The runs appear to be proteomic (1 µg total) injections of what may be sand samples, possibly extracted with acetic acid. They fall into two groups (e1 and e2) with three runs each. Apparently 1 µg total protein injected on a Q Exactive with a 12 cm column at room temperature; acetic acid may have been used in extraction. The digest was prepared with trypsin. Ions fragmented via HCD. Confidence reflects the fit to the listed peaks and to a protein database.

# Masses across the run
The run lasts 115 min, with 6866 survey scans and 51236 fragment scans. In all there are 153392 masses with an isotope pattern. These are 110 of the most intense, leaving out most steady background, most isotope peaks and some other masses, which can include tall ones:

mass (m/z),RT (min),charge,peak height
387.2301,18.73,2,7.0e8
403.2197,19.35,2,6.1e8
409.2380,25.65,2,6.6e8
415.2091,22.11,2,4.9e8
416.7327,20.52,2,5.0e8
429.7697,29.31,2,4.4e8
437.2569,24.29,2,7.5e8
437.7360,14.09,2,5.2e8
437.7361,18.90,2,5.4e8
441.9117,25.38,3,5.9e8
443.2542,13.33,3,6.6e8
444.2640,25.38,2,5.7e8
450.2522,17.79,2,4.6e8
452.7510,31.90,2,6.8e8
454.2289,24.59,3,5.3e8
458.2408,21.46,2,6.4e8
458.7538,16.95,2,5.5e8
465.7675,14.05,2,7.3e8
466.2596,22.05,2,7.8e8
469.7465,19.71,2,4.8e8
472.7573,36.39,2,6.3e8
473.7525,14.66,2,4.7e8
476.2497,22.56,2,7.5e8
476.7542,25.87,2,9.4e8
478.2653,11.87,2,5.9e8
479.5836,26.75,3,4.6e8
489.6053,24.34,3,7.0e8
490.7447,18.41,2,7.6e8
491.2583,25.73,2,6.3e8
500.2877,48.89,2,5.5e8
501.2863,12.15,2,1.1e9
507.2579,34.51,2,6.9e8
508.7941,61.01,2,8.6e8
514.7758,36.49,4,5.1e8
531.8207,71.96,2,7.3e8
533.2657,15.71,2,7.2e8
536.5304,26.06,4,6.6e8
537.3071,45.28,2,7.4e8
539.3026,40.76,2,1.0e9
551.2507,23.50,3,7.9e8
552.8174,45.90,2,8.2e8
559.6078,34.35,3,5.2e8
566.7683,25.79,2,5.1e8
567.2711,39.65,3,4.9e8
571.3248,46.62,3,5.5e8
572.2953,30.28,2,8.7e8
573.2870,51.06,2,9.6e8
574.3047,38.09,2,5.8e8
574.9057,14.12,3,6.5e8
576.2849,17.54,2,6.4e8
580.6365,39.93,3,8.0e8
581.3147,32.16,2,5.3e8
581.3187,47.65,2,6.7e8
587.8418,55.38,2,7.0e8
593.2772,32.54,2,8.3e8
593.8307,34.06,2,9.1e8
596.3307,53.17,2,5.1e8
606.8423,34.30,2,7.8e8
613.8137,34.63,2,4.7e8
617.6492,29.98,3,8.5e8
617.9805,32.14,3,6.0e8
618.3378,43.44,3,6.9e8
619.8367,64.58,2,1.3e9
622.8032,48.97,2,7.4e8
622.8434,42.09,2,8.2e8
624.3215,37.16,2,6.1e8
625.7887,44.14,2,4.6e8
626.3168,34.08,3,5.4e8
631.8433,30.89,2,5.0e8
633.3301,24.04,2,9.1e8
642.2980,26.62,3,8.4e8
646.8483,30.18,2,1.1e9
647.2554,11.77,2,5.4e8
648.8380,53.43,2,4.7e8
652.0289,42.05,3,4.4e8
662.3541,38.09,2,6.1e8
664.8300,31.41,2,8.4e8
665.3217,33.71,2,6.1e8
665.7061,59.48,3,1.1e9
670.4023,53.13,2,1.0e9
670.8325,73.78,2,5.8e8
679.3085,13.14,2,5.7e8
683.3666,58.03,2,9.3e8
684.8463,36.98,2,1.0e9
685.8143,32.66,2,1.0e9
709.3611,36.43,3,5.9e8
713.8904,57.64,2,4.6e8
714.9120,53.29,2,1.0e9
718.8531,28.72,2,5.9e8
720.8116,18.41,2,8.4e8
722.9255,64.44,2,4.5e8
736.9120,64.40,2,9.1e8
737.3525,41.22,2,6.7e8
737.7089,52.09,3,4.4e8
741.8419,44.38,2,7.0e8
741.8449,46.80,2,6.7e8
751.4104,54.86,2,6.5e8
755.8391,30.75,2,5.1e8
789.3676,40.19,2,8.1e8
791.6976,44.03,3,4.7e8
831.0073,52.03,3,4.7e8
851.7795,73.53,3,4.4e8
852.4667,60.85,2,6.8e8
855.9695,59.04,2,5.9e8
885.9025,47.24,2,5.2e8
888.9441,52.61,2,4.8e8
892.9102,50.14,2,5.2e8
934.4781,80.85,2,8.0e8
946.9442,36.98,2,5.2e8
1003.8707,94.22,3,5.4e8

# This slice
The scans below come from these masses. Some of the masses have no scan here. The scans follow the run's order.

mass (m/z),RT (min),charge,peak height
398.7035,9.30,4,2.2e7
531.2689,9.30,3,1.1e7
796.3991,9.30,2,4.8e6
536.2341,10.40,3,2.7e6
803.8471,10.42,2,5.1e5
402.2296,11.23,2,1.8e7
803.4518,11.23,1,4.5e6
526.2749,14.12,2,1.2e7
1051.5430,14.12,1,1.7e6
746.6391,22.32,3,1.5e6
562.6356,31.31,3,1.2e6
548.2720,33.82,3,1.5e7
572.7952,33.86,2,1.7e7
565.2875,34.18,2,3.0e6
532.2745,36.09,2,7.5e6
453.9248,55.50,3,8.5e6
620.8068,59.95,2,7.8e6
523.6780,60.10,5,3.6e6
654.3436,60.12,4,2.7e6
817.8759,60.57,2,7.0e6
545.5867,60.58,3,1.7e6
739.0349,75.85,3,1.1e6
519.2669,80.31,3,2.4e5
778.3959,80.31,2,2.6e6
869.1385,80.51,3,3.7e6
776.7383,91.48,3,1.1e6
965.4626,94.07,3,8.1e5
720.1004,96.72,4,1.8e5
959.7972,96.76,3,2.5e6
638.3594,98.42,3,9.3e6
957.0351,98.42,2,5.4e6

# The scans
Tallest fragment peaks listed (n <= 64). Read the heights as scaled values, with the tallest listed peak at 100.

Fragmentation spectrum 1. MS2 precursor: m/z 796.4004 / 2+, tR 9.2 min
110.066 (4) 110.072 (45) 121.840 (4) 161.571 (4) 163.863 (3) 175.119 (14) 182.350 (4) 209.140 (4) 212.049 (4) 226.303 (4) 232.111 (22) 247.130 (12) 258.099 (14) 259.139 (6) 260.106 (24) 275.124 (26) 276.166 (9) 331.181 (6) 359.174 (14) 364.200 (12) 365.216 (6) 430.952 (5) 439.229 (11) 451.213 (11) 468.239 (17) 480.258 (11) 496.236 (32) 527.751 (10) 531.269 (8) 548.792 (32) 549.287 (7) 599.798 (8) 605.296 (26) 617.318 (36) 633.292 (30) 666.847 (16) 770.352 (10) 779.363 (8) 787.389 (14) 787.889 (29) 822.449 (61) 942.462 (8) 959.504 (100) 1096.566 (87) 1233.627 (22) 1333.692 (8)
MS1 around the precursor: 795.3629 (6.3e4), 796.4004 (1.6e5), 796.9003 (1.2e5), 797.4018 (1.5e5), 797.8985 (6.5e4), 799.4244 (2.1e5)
Proposed peptide: C(+57.02)VVHHHGQVVYTR
Certainty: confident
Peak identities:
H immonium: 110.072
y1: 175.119
a2: 232.111
HH-CO internal: 247.130
y2-NH3: 259.139
b2: 260.106
HH internal: 275.124
y2: 276.166
a3: 331.181
b3: 359.174
y3: 439.229
a4: 468.239
y8++: 480.258
b4: 496.236
b9++: 527.751
y9++: 548.792
a5: 605.296
y10++: 617.318
b5: 633.292
y11++: 666.847
b6: 770.352
parent-H2O++: 787.389
parent-NH3++: 787.889
y7: 822.449
y8: 959.504
y9: 1096.566
y10: 1233.627

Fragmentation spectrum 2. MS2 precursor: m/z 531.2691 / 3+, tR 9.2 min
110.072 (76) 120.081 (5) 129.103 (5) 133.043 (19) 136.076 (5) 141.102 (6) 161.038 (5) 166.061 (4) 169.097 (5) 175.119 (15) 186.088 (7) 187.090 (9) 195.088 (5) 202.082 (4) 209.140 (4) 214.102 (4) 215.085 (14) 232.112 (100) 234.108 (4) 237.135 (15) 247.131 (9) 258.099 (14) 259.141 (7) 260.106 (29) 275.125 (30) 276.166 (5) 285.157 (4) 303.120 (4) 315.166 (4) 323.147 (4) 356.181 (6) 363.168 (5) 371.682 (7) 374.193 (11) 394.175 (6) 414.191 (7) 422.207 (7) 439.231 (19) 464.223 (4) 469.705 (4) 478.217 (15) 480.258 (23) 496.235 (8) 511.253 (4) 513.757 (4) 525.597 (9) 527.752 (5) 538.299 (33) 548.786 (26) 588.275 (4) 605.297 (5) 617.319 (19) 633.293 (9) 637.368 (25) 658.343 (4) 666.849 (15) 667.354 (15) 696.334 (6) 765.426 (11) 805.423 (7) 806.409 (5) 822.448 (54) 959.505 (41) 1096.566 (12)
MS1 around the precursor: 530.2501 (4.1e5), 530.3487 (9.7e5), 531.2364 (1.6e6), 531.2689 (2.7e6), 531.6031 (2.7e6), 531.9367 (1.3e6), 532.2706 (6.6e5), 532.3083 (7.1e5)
Same neutral mass as scan 1, in a different charge state and at about the same time. Shared peaks include that scan's y3, y7, y8, y8++, y9, y9++, y10++ and y11++.
Proposed peptide: C(+57.02)VVHHHGQVVYTR
Certainty: confident
Peak identities:
H immonium: 110.072
a1: 133.043
Y immonium: 136.076
y1: 175.119
GQ internal: 186.088
HG internal: 195.088
VH-CO internal: 209.140
a2: 232.112
VH internal: 237.135
HH-CO internal: 247.131
y2-NH3: 259.141
b2: 260.106
HH internal: 275.125
y2: 276.166
GQV internal: 285.157
HGQ internal: 323.147
VHH internal: 374.193
b7++: 414.191
y3-NH3: 422.207
y3: 439.231
b8-NH3++: 469.705
b8++: 478.217
y8++: 480.258
b4: 496.235
VHHH internal: 511.253
parent-NH3+++: 525.597
b9++: 527.752
y4: 538.299
y9++: 548.786
a5: 605.297
y10++: 617.319
b5: 633.293
y5: 637.368
y11-NH3++: 658.343
y11++: 666.849
y11++ 13C: 667.354
y6: 765.426
y7-NH3: 805.423
y7: 822.448
y8: 959.505
y9: 1096.566

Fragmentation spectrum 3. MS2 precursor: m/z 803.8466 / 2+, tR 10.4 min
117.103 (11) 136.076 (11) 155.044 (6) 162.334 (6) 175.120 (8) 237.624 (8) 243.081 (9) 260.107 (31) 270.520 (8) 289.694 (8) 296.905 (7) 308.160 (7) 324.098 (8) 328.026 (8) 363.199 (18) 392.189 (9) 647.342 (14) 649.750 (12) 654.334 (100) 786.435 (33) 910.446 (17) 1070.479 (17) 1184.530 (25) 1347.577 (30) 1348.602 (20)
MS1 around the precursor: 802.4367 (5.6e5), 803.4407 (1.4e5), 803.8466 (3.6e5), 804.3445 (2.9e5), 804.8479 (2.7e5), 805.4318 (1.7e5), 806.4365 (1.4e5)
Proposed peptide: VC(+57.02)YNC(+57.02)QQPGHTSR
Certainty: confident
Peak identities:
Y immonium: 136.076
y1: 175.120
b2: 260.107
y3: 363.199
y6: 654.334
y8: 910.446
y9: 1070.479
y10: 1184.530
y11: 1347.577

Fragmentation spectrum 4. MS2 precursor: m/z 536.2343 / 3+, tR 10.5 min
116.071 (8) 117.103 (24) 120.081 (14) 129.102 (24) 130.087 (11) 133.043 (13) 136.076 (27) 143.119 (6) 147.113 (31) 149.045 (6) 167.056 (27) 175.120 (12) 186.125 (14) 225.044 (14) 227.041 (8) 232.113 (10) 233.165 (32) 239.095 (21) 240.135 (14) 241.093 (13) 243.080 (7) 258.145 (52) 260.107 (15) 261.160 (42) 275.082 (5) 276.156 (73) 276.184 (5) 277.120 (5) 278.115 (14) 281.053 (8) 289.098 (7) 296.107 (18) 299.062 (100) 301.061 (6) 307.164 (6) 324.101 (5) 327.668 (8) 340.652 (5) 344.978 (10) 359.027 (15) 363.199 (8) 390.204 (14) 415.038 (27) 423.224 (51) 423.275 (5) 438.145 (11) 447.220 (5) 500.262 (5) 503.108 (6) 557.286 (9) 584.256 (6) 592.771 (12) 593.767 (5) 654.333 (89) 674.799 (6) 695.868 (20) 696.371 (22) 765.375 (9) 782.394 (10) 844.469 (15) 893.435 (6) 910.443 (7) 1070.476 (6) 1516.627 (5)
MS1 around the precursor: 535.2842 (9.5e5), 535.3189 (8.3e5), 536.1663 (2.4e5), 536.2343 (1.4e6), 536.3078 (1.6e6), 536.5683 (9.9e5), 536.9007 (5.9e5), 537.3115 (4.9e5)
The same neutral mass as scan 3, in a different charge state and at about the same time. Recurring here: scan 3's b2, y1, y3, y6, y8 and y9.
Proposed peptide: VC(+57.02)YNC(+57.02)QQPGHTSR
Certainty: confident
Peak identities:
C(cam) immonium: 133.043
Y immonium: 136.076
y1: 175.120
a2: 232.113
b2: 260.107
y6++: 327.668
y3: 363.199
C(+57.02)YN internal: 438.145
y8-NH3++: 447.220
y4: 500.262
y5: 557.286
y10-NH3++: 584.256
y10++: 592.771
y6: 654.333
y7-NH3: 765.375
y7: 782.394
y8-NH3: 893.435
y8: 910.443
y9: 1070.476

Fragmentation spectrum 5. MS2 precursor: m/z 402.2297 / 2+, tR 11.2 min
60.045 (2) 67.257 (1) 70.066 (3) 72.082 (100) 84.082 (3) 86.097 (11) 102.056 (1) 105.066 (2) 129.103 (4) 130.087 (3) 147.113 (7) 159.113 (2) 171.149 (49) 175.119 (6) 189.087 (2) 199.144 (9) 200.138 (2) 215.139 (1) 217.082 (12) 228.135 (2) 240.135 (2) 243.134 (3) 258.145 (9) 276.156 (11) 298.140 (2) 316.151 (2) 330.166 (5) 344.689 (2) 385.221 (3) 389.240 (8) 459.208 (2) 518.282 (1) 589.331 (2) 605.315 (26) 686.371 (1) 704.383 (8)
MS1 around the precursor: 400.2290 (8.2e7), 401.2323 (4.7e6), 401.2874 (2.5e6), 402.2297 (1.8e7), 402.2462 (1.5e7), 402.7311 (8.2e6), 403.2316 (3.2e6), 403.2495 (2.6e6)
Proposed peptide: VVSEIEK
Certainty: confident
Peak identities:
S immonium: 60.045
V immonium: 72.082
K-NH3 immonium: 84.082
L/I immonium: 86.097
E immonium: 102.056
y1-H2O: 129.103
y1-NH3: 130.087
y1: 147.113
a2: 171.149
SE-CO internal: 189.087
b2: 199.144
EI-CO internal: 215.139
SE internal: 217.082
EI internal: 243.134
y2-H2O: 258.145
y2: 276.156
VSE-H2O internal: 298.140
VSE internal: 316.151
SEI internal: 330.166
y3: 389.240
SEIE internal: 459.208
y4: 518.282
y5: 605.315
y6-H2O: 686.371
y6: 704.383

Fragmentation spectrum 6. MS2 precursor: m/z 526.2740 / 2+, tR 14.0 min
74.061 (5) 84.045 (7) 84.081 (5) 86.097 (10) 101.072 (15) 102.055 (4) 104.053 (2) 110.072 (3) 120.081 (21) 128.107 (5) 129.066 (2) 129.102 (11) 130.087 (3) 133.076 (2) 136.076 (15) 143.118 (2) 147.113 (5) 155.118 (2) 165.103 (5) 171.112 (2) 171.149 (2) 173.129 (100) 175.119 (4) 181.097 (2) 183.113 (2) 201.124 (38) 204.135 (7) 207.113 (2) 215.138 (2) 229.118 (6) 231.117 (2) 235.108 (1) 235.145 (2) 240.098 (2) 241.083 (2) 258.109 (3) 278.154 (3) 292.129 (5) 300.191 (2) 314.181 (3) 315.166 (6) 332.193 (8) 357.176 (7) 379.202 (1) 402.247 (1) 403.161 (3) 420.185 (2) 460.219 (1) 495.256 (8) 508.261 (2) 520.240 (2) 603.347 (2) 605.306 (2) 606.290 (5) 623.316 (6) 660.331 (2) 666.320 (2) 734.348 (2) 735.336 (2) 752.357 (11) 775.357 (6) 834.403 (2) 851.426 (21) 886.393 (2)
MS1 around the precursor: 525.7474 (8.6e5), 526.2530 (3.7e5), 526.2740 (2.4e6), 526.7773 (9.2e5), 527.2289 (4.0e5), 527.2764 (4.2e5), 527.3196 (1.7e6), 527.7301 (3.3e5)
Proposed peptide: TVVEQYQGK
Certainty: confident
Peak identities:
a1: 74.061
E-H2O immonium: 84.045
K-NH3 immonium: 84.081
Q immonium: 101.072
E immonium: 102.055
y1-H2O: 129.102
y1-NH3: 130.087
Y immonium: 136.076
y1: 147.113
a2: 173.129
b2-H2O: 183.113
b2: 201.124
y2: 204.135
VE internal: 229.118
EQ-H2O internal: 240.098
EQ internal: 258.109
QY internal: 292.129
b3: 300.191
y3-H2O: 314.181
y3-NH3: 315.166
y3: 332.193
VEQ internal: 357.176
y4: 495.256
VEQY internal: 520.240
y5-NH3: 606.290
y5: 623.316
y6-H2O: 734.348
y6-NH3: 735.336
y6: 752.357
y7-NH3: 834.403
y7: 851.426

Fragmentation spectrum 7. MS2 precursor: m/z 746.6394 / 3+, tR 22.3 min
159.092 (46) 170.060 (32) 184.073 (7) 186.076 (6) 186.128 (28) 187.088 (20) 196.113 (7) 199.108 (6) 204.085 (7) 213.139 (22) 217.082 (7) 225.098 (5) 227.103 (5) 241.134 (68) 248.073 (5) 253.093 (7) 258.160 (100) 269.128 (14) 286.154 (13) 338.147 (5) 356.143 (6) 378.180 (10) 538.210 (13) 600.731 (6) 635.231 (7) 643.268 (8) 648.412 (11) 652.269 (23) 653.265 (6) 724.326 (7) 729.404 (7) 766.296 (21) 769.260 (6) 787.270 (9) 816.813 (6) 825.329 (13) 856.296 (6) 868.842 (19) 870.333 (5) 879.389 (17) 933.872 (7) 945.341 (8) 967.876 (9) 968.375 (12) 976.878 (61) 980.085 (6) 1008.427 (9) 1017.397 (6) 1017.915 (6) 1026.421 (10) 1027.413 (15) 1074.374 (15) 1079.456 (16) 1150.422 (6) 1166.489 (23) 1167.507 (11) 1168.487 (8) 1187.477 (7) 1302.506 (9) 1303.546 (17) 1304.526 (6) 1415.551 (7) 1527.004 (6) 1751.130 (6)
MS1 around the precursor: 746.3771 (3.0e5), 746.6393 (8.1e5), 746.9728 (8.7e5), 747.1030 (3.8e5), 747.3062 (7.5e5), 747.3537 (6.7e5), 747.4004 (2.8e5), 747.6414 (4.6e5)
Proposed peptide: WVSESC(+57.02)GEHSAEINNC(+57.02)C(+57.02)AK
Certainty: confident
Peak identities:
W immonium: 159.092
SE internal: 217.082
HS internal: 225.098
a2: 258.160
b2: 286.154
y3: 378.180
y4: 538.210
y5-NH3: 635.231
y11-H2O++: 643.268
y11++: 652.269
y6: 766.296
y14-NH3++: 816.813
y14++: 825.329
y15++: 868.842
y7: 879.389
y17-H2O++: 967.876
y17-NH3++: 968.375
y17++: 976.878
y8: 1008.427
y18-H2O++: 1017.397
y18-NH3++: 1017.915
y18++: 1026.421
y9: 1079.456
y10: 1166.489
y11: 1303.546
y12-NH3: 1415.551

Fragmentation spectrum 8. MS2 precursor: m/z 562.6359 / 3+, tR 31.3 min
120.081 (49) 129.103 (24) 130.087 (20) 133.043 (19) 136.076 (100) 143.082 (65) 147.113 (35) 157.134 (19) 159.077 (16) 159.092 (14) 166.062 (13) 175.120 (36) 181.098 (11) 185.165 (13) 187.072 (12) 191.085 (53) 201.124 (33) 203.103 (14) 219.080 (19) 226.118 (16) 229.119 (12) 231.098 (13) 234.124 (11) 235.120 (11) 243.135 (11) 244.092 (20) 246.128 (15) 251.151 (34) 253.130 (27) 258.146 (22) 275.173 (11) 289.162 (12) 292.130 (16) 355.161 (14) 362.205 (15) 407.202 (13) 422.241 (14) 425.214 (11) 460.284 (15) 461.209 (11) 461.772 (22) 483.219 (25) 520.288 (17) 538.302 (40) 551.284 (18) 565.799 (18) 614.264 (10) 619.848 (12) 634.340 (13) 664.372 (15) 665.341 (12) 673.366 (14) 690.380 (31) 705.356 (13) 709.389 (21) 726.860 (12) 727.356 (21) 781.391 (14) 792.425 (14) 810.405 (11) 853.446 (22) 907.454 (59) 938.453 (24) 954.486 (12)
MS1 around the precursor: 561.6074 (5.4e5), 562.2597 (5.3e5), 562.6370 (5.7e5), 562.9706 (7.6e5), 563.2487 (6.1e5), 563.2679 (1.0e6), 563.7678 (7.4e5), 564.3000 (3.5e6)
Proposed peptide: IHSSLPPTYETATLR
Certainty: confident
Peak identities:
Y immonium: 136.076
y1: 175.120
b2: 251.151
b4-H2O: 407.202
b4: 425.214
y4: 460.284
b5-H2O: 520.288
b5: 538.302
y10-H2O++: 565.799
y6: 690.380
y7: 853.446
y8: 954.486

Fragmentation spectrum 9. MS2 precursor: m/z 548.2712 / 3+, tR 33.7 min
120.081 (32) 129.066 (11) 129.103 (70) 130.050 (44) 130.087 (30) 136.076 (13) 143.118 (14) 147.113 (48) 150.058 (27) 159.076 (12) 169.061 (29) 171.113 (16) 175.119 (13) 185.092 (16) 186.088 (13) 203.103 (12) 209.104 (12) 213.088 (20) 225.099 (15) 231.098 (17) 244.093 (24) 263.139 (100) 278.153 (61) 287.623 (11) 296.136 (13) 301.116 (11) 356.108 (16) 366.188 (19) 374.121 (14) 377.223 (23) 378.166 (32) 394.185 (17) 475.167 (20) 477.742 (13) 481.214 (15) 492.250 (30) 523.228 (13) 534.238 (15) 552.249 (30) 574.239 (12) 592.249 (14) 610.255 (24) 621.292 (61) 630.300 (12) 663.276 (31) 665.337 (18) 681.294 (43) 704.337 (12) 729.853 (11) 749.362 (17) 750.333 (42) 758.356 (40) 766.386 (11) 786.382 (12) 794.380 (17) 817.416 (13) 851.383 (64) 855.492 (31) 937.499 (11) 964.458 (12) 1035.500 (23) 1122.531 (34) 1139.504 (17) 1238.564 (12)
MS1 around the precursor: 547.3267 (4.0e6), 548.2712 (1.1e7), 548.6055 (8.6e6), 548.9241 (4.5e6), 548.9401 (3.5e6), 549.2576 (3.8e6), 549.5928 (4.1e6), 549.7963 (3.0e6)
Proposed peptide: LIGGYFDEISQDTGK
Certainty: tentative
Peak identities:
F immonium: 120.081
y1-H2O: 129.103
y1-NH3: 130.087
Y immonium: 136.076
y1: 147.113
y7-NH3++: 366.188
b7: 766.386
y10: 1139.504

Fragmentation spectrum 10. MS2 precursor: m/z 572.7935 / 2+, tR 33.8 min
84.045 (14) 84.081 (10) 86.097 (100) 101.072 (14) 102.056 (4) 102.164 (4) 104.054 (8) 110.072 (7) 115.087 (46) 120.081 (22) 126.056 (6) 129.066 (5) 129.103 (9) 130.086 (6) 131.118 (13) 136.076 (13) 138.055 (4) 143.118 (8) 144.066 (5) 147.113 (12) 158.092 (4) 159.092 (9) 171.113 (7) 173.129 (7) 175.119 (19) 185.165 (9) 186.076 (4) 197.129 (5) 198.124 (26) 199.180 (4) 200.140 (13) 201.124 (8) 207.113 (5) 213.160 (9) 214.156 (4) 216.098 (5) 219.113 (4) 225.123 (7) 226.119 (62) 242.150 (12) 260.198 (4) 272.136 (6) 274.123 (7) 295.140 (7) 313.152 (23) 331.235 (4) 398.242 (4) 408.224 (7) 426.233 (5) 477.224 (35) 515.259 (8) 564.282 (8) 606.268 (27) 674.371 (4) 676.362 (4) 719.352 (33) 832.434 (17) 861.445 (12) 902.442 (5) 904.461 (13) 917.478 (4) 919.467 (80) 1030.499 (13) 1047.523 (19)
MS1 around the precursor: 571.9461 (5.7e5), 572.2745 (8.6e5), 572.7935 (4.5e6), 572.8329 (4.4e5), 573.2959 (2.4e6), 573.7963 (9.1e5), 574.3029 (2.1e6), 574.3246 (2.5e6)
Proposed peptide: PQSLLEGMNR
Certainty: confident
Peak identities:
E-H2O immonium: 84.045
L/I immonium: 86.097
Q immonium: 101.072
E immonium: 102.056
M immonium: 104.054
y1-NH3: 158.092
SL-CO internal: 173.129
y1: 175.119
a2: 198.124
SL internal: 201.124
QS internal: 216.098
b2: 226.119
y2-NH3: 272.136
b3-H2O: 295.140
b3: 313.152
a4: 398.242
b4-H2O: 408.224
b4: 426.233
y4: 477.224
y9-H2O++: 515.259
parent-NH3++: 564.282
y5: 606.268
y6: 719.352
y7: 832.434
y8-NH3: 902.442
y8: 919.467
y9-NH3: 1030.499
y9: 1047.523

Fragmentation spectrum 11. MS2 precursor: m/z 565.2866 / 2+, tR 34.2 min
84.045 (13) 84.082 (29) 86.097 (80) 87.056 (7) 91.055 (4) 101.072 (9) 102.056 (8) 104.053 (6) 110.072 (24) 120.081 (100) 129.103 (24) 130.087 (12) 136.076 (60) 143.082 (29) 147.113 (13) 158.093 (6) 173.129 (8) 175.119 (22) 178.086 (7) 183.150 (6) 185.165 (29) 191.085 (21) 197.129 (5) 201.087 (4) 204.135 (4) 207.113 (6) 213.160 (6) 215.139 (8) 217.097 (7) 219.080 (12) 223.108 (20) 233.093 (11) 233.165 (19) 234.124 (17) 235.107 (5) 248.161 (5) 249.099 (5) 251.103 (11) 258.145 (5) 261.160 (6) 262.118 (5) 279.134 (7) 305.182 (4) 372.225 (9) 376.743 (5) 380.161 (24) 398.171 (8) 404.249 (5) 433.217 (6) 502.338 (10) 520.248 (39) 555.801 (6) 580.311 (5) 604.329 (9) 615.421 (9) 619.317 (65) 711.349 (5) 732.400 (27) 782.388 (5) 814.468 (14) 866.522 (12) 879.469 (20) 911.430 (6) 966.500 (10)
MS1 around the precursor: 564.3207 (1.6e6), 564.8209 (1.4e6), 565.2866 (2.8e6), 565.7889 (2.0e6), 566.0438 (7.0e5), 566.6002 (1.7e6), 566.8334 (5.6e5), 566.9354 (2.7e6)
Proposed peptide: YSFIVSNSGR
Certainty: confident
Peak identities:
L/I immonium: 86.097
N immonium: 87.056
F immonium: 120.081
Y immonium: 136.076
y1-NH3: 158.093
y1: 175.119
IV-CO internal: 185.165
SF-CO internal: 207.113
IV internal: 213.160
SF-H2O internal: 217.097
a2: 223.108
b2-H2O: 233.093
FI-CO internal: 233.165
SF internal: 235.107
b2: 251.103
FI internal: 261.160
b3-H2O: 380.161
b3: 398.171
y4: 433.217
y5: 520.248
y6: 619.317
y7: 732.400
y8: 879.469
y9: 966.500

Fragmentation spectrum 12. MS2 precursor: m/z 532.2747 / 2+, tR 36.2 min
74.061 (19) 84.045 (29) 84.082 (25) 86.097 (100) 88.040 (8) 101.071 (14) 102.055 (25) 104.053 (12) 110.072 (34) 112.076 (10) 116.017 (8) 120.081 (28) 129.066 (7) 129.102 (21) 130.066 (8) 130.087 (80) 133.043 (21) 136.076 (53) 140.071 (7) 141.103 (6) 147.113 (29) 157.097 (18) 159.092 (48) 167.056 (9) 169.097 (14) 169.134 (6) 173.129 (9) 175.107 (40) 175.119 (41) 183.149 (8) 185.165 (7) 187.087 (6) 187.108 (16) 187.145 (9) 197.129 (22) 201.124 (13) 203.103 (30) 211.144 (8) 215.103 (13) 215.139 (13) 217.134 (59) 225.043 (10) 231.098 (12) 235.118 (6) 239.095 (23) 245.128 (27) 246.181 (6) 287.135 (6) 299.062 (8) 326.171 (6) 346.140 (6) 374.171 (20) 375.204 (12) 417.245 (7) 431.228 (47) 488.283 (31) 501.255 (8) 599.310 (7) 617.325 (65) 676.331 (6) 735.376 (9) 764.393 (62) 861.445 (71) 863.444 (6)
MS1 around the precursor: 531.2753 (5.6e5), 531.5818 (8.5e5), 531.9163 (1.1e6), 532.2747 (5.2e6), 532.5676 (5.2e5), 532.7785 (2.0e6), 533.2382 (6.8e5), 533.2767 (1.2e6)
Proposed peptide: TTPFEIAER
Certainty: confident
Peak identities:
a1: 74.061
E-H2O immonium: 84.045
L/I immonium: 86.097
E immonium: 102.055
F immonium: 120.081
a2: 175.107
y1: 175.119
b2: 203.103
PF-CO internal: 217.134
PF internal: 245.128
y2-NH3: 287.135
PFE internal: 374.171
y7++: 431.228
y4: 488.283
y5-H2O: 599.310
y5: 617.325
y6: 764.393
y7: 861.445

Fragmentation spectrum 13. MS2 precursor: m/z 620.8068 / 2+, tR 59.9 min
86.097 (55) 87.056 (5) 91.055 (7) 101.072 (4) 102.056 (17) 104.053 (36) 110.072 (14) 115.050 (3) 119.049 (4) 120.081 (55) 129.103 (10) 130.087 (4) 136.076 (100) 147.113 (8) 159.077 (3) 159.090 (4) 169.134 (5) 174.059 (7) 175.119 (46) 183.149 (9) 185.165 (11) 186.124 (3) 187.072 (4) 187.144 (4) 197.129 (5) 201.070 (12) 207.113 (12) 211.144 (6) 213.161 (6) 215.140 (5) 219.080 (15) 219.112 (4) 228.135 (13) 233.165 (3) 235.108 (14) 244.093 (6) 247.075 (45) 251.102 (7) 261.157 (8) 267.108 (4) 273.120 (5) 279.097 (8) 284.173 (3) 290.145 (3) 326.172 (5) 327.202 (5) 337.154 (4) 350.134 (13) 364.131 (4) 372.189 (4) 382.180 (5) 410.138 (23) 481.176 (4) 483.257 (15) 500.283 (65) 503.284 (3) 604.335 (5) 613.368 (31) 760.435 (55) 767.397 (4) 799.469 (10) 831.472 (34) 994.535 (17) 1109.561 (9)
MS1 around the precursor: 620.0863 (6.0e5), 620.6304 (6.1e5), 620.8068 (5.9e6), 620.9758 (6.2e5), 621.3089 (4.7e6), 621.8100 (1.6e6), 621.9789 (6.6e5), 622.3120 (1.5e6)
Proposed peptide: MDYAFLPIDR
Certainty: confident
Peak identities:
L/I immonium: 86.097
M immonium: 104.053
F immonium: 120.081
Y immonium: 136.076
y1: 175.119
LP-CO internal: 183.149
YA-CO internal: 207.113
LP internal: 211.144
a2: 219.080
AF internal: 219.112
YA internal: 235.108
b2: 247.075
DY-CO internal: 251.102
y2-NH3: 273.120
DY internal: 279.097
y2: 290.145
PID internal: 326.172
DYA internal: 350.134
b3: 410.138
b4: 481.176
y4-NH3: 483.257
y4: 500.283
y5: 613.368
y6: 760.435
y7: 831.472
y8: 994.535
y9: 1109.561

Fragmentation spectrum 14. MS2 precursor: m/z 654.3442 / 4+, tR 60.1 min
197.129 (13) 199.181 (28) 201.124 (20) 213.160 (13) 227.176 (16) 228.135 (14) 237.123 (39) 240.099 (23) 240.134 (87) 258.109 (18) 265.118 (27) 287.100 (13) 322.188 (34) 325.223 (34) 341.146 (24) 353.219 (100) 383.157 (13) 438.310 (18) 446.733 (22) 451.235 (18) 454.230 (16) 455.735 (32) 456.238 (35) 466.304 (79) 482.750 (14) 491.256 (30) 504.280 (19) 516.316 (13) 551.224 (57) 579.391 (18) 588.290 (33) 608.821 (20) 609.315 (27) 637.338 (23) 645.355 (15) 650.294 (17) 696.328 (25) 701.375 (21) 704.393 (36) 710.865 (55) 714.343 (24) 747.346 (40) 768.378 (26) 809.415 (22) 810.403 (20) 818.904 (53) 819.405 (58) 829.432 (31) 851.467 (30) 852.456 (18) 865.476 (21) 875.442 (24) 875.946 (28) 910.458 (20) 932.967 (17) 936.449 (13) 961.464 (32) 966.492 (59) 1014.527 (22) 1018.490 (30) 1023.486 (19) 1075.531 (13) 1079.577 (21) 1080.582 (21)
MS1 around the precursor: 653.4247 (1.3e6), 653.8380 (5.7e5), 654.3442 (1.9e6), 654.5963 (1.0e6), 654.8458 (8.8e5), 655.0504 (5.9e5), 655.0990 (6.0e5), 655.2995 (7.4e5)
Proposed peptide: PAALIINGDLTDFGHLHQLHEFR
Certainty: confident
Peak identities:
LI-CO internal: 199.181
LI internal: 227.176
IN internal: 228.135
b3: 240.134
NGD internal: 287.100
y2: 322.188
a4: 325.223
b4: 353.219
a5: 438.310
y3: 451.235
b5: 466.304
b6: 579.391
y4: 588.290
y9++: 608.821
y10++: 637.338
y5: 701.375
y11++: 710.865
y12++: 768.378
y13++: 818.904
y13++ 13C: 819.405
y6: 829.432
b9: 865.476
y14++: 875.442
y14++ 13C: 875.946
y15++: 932.967
y16++: 961.464
y7: 966.492
y17++: 1018.490
y8: 1079.577
y8 13C: 1080.582

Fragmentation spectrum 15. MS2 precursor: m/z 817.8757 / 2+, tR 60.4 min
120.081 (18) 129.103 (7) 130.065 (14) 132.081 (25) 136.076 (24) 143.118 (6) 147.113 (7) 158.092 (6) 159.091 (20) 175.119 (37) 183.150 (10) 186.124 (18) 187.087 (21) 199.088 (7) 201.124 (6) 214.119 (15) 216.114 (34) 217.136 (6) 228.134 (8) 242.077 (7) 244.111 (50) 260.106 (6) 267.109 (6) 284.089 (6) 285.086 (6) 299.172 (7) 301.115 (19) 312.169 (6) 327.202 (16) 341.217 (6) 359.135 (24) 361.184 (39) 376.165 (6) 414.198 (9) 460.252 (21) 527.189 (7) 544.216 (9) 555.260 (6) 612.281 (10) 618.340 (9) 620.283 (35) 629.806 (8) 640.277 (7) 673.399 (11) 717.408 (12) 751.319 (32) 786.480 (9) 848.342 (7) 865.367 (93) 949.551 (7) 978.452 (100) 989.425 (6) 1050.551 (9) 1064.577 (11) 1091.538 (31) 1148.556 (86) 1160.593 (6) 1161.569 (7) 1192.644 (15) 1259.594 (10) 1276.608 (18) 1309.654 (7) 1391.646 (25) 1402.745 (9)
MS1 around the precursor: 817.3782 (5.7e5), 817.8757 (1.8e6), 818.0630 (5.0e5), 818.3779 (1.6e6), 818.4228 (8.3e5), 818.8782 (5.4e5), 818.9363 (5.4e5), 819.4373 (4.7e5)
Proposed peptide: GWDQGLLNMC(+57.02)VGER
Certainty: confident
Peak identities:
y1-NH3: 158.092
W immonium: 159.091
y1: 175.119
a2: 216.114
LN internal: 228.134
b2: 244.111
C(+57.02)V internal: 260.106
QGL internal: 299.172
DQG internal: 301.115
LLN internal: 341.217
b3: 359.135
y3: 361.184
DQGL internal: 414.198
y4: 460.252
b5-NH3: 527.189
b5: 544.216
y5: 620.283
y11-H2O++: 629.806
b6-NH3: 640.277
y6: 751.319
y7-NH3: 848.342
y7: 865.367
y8: 978.452
y9: 1091.538
y10: 1148.556
y11-NH3: 1259.594
y11: 1276.608
y12: 1391.646

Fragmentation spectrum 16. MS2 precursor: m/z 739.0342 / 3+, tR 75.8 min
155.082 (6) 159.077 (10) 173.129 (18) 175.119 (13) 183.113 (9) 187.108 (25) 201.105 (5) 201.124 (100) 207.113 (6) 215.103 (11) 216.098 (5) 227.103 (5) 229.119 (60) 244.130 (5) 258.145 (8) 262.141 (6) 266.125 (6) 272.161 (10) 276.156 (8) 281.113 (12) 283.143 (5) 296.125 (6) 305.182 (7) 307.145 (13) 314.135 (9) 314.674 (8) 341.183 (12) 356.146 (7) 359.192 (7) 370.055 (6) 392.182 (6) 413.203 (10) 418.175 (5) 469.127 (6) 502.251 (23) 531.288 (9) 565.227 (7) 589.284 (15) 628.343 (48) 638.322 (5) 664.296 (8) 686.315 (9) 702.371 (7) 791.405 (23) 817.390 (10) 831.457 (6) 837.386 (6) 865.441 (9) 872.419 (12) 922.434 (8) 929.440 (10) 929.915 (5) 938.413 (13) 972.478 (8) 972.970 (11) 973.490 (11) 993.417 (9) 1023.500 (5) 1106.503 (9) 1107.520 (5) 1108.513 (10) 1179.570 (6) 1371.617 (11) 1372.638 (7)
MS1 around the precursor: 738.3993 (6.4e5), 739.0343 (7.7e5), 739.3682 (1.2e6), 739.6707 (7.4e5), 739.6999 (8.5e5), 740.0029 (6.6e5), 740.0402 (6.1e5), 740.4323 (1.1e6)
Proposed peptide: SAISIATSIHQLAEEVEEC(+57.02)K
Certainty: confident
Peak identities:
b2: 159.077
b3: 272.161
y2: 307.145
b4-H2O: 341.183
b4: 359.192
y3-H2O: 418.175
y4: 565.227
y5: 664.296
y11++: 686.315
y15++: 872.419
y17++: 972.478
y8: 993.417
y9: 1106.503
y11: 1371.617

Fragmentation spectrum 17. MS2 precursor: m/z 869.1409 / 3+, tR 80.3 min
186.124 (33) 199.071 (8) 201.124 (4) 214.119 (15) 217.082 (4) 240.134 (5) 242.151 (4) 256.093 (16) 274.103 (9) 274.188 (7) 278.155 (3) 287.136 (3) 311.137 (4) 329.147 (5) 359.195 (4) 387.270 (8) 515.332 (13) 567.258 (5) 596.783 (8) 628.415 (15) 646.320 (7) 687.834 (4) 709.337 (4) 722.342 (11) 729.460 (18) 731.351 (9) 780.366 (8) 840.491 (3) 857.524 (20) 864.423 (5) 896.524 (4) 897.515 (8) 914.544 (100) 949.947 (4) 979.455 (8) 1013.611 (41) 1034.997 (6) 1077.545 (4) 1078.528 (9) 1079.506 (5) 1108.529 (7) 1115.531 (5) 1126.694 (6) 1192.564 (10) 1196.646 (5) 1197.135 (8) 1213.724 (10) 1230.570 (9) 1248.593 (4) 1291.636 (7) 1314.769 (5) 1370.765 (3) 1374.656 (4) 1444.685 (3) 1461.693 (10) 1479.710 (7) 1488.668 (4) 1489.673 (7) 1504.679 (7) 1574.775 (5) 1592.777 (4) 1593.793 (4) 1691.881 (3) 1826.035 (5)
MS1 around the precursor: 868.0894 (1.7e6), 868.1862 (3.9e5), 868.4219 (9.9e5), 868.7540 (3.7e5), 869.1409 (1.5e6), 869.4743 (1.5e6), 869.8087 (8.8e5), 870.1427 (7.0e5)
Proposed peptide: NVDGSAVHPTVDVTSLVGQTLQLVR
Certainty: confident
Peak identities:
a2: 186.124
TV internal: 201.124
b2: 214.119
LQ internal: 242.151
y2: 274.188
GQT internal: 287.136
b3-H2O: 311.137
b3: 329.147
y3: 387.270
y4: 515.332
b12++: 596.783
y5: 628.415
b13++: 646.320
b14-H2O++: 687.834
y6: 729.460
b15-H2O++: 731.351
b8: 780.366
y7-NH3: 840.491
y7: 857.524
y8-H2O: 896.524
y8-NH3: 897.515
y8: 914.544
y9: 1013.611
b11: 1077.545
y10: 1126.694
b12: 1192.564
y23++: 1196.646
y11: 1213.724
b13: 1291.636
y12: 1314.769
b14-H2O: 1374.656
b15-H2O: 1461.693
b15: 1479.710
b16-H2O: 1574.775
b16: 1592.777
b16 13C: 1593.793
b17: 1691.881
y17: 1826.035

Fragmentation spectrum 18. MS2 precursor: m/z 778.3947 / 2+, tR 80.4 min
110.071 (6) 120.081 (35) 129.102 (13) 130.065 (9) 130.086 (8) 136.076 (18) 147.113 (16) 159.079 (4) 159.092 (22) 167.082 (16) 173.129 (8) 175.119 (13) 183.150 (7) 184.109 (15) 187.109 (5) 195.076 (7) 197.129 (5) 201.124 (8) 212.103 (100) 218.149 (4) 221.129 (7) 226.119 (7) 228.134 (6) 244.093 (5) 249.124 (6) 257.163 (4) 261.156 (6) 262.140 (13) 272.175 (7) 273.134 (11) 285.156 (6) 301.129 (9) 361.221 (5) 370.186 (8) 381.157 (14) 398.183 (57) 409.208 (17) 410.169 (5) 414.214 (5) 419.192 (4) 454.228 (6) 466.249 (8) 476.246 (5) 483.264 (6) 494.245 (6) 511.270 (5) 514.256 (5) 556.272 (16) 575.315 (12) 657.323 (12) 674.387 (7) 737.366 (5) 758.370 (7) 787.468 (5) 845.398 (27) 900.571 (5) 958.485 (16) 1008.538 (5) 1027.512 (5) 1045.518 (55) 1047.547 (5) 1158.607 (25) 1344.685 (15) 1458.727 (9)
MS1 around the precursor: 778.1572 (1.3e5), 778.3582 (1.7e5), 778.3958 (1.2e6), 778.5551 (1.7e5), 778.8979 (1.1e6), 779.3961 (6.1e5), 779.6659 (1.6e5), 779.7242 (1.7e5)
Proposed peptide: PNWLSLSTTFFDK
Certainty: confident
Peak identities:
F immonium: 120.081
y1-H2O: 129.102
y1-NH3: 130.086
y1: 147.113
W immonium: 159.092
LS-CO internal: 173.129
a2: 184.109
b2-NH3: 195.076
LS internal: 201.124
b2: 212.103
TF-CO internal: 221.129
TF internal: 249.124
y2: 262.140
NW-CO internal: 273.134
NW internal: 301.129
a3: 370.186
b3-NH3: 381.157
b3: 398.183
y3: 409.208
FFD internal: 410.169
NWL internal: 414.214
b4-NH3: 494.245
b4: 511.270
y9-H2O++: 514.256
y4: 556.272
y5: 657.323
y6: 758.370
y7: 845.398
y8: 958.485
y9-H2O: 1027.512
y9: 1045.518
y10: 1158.607
y11: 1344.685
y12: 1458.727

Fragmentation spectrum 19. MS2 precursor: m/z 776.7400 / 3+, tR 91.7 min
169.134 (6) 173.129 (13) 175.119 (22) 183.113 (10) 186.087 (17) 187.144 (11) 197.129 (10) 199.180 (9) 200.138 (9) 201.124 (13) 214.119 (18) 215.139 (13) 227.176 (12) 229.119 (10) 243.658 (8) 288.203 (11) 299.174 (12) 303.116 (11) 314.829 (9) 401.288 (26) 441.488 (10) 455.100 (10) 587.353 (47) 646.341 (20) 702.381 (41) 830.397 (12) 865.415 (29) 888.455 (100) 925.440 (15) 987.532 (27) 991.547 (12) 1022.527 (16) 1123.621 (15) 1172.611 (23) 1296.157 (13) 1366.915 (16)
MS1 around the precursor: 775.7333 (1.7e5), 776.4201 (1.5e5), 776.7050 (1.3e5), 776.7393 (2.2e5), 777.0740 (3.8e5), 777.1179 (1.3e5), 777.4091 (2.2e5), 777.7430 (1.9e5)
Proposed peptide: VNWNLSDLTLGQVWDADILR
Certainty: fairly confident
Peak identities:
LS-CO internal: 173.129
y1: 175.119
LS-H2O internal: 183.113
GQ internal: 186.087
LT-CO internal: 187.144
LT-H2O internal: 197.129
IL-CO internal: 199.180
LS internal: 201.124
b2: 214.119
LT internal: 215.139
IL internal: 227.176
DL internal: 229.119
y2: 288.203
LGQ internal: 299.174
y3: 401.288
y5: 587.353
y6: 702.381
y7: 888.455
b8-NH3: 925.440
y8: 987.532
y10: 1172.611

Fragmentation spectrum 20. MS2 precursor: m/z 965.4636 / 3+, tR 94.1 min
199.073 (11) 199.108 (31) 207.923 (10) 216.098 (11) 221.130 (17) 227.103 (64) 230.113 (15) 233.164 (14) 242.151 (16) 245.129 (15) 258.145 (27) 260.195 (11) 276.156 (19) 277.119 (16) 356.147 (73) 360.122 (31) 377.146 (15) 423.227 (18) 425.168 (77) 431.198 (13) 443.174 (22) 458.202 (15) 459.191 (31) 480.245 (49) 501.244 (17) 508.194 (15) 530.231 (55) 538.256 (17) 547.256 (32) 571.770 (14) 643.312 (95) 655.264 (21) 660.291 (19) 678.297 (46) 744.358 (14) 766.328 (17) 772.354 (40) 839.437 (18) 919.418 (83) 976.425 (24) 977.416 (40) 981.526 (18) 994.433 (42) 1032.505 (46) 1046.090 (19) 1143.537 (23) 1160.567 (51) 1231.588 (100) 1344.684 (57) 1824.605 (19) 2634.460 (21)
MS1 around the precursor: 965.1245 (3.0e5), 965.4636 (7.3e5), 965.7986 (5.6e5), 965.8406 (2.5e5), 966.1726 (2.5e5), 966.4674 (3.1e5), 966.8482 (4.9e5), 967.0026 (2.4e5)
Proposed peptide: QTM(+15.99)VAMSQTPEESLLAQLFEYGFEK as its M+1 isotope
Certainty: confident
Peak identities:
TP internal: 199.108
SQ internal: 216.098
PE internal: 227.103
b2: 230.113
QL internal: 242.151
y2-H2O: 258.145
y2: 276.156
FE internal: 277.119
PEE internal: 356.147
b3-NH3: 360.122
b3: 377.146
y3: 423.227
PEES internal: 443.174
b4-H2O: 458.202
b4-NH3: 459.191
y4: 480.245
b5-NH3: 530.231
b5: 547.256
y9-H2O++: 571.770
y5: 643.312
b6-H2O: 660.291
b6: 678.297
y6: 772.354
y7: 919.418
b9-H2O: 976.425
b9-NH3: 977.416
b9: 994.433
y8: 1032.505
y9-NH3: 1143.537
y9: 1160.567
y10: 1231.588
y11: 1344.684

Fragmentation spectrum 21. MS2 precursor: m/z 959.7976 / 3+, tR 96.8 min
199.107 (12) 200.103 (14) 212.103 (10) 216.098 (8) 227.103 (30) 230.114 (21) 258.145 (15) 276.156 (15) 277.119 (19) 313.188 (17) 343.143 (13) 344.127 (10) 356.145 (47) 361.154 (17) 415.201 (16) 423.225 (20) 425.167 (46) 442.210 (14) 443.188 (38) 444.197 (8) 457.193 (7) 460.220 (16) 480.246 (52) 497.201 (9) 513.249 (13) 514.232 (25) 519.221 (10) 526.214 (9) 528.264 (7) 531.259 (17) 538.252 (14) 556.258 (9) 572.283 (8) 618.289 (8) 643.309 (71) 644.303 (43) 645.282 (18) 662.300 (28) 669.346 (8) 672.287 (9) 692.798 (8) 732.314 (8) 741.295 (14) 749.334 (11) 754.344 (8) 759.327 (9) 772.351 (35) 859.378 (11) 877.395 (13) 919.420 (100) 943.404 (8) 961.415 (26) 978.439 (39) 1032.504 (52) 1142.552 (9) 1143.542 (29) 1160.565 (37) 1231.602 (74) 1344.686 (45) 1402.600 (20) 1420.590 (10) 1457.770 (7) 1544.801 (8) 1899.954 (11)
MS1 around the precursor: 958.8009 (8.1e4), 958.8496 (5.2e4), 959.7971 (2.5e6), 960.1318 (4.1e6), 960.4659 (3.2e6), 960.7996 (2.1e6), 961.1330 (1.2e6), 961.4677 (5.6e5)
Proposed peptide: QTMVAMSQTPEESLLAQLFEYGFEK
Certainty: confident
Peak identities:
TP internal: 199.107
AQ internal: 200.103
b2-H2O: 212.103
SQ internal: 216.098
PE internal: 227.103
b2: 230.114
y2-H2O: 258.145
y2: 276.156
FE internal: 277.119
LAQ internal: 313.188
b3-H2O: 343.143
b3-NH3: 344.127
PEE internal: 356.145
b3: 361.154
y3: 423.225
b4-H2O: 442.210
TPEE internal: 457.193
b4: 460.220
y4: 480.246
FEYG internal: 497.201
b5-H2O: 513.249
b5-NH3: 514.232
b5: 531.259
PEESL internal: 556.258
y5: 643.309
b6: 662.300
PEESLL internal: 669.346
b7: 749.334
y6-H2O: 754.344
y6: 772.351
b8-H2O: 859.378
b8: 877.395
y7: 919.420
b9-NH3: 961.415
b9: 978.439
y8: 1032.504
y9-H2O: 1142.552
y9-NH3: 1143.542
y9: 1160.565
y10: 1231.602
y11: 1344.686
b13-H2O: 1402.600
y12: 1457.770
y13: 1544.801
y16: 1899.954

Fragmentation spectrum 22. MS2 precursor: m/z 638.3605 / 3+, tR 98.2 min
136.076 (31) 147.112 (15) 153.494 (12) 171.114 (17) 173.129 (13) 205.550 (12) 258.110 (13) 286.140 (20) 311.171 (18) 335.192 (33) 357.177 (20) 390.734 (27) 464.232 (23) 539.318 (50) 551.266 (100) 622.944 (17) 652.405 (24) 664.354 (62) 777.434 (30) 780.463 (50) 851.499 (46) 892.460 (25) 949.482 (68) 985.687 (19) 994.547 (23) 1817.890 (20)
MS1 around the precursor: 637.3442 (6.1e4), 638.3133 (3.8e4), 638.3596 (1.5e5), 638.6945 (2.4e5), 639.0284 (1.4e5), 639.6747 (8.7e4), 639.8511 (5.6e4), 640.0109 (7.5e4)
Proposed peptide: APSLGLIQALGDILSESTK
Certainty: confident
Peak identities:
y1: 147.112
LG internal: 171.114
LGD internal: 286.140
y3: 335.192
ALGD internal: 357.177
y4: 464.232
b6: 539.318
y5: 551.266
b7: 652.405
y6: 664.354
y7: 777.434
b8: 780.463
b9: 851.499
y8: 892.460
y9: 949.482

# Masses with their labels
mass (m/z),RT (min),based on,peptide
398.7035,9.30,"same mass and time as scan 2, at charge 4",C(+57.02)VVHHHGQVVYTR
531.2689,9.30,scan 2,C(+57.02)VVHHHGQVVYTR
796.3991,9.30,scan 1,C(+57.02)VVHHHGQVVYTR
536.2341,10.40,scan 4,VC(+57.02)YNC(+57.02)QQPGHTSR
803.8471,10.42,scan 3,VC(+57.02)YNC(+57.02)QQPGHTSR
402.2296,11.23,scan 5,VVSEIEK
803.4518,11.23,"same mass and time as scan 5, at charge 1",VVSEIEK
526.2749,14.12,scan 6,TVVEQYQGK
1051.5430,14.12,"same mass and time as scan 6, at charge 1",TVVEQYQGK
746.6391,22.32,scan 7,WVSESC(+57.02)GEHSAEINNC(+57.02)C(+57.02)AK
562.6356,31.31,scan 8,IHSSLPPTYETATLR
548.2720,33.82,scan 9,LIGGYFDEISQDTGK (uncertain)
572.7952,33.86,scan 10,PQSLLEGMNR
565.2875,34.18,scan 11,YSFIVSNSGR
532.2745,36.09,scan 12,TTPFEIAER
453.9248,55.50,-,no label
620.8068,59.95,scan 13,MDYAFLPIDR
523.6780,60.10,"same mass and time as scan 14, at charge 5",PAALIINGDLTDFGHLHQLHEFR
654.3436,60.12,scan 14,PAALIINGDLTDFGHLHQLHEFR
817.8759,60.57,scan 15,GWDQGLLNMC(+57.02)VGER
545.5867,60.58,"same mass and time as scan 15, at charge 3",GWDQGLLNMC(+57.02)VGER
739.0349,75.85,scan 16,SAISIATSIHQLAEEVEEC(+57.02)K
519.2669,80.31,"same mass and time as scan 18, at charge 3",PNWLSLSTTFFDK
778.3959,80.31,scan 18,PNWLSLSTTFFDK
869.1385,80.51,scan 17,NVDGSAVHPTVDVTSLVGQTLQLVR
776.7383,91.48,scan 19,VNWNLSDLTLGQVWDADILR
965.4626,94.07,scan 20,QTM(+15.99)VAMSQTPEESLLAQLFEYGFEK as its M+1 isotope
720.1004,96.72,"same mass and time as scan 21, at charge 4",QTMVAMSQTPEESLLAQLFEYGFEK
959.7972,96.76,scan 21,QTMVAMSQTPEESLLAQLFEYGFEK
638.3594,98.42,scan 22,APSLGLIQALGDILSESTK
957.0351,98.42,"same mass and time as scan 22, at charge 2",APSLGLIQALGDILSESTK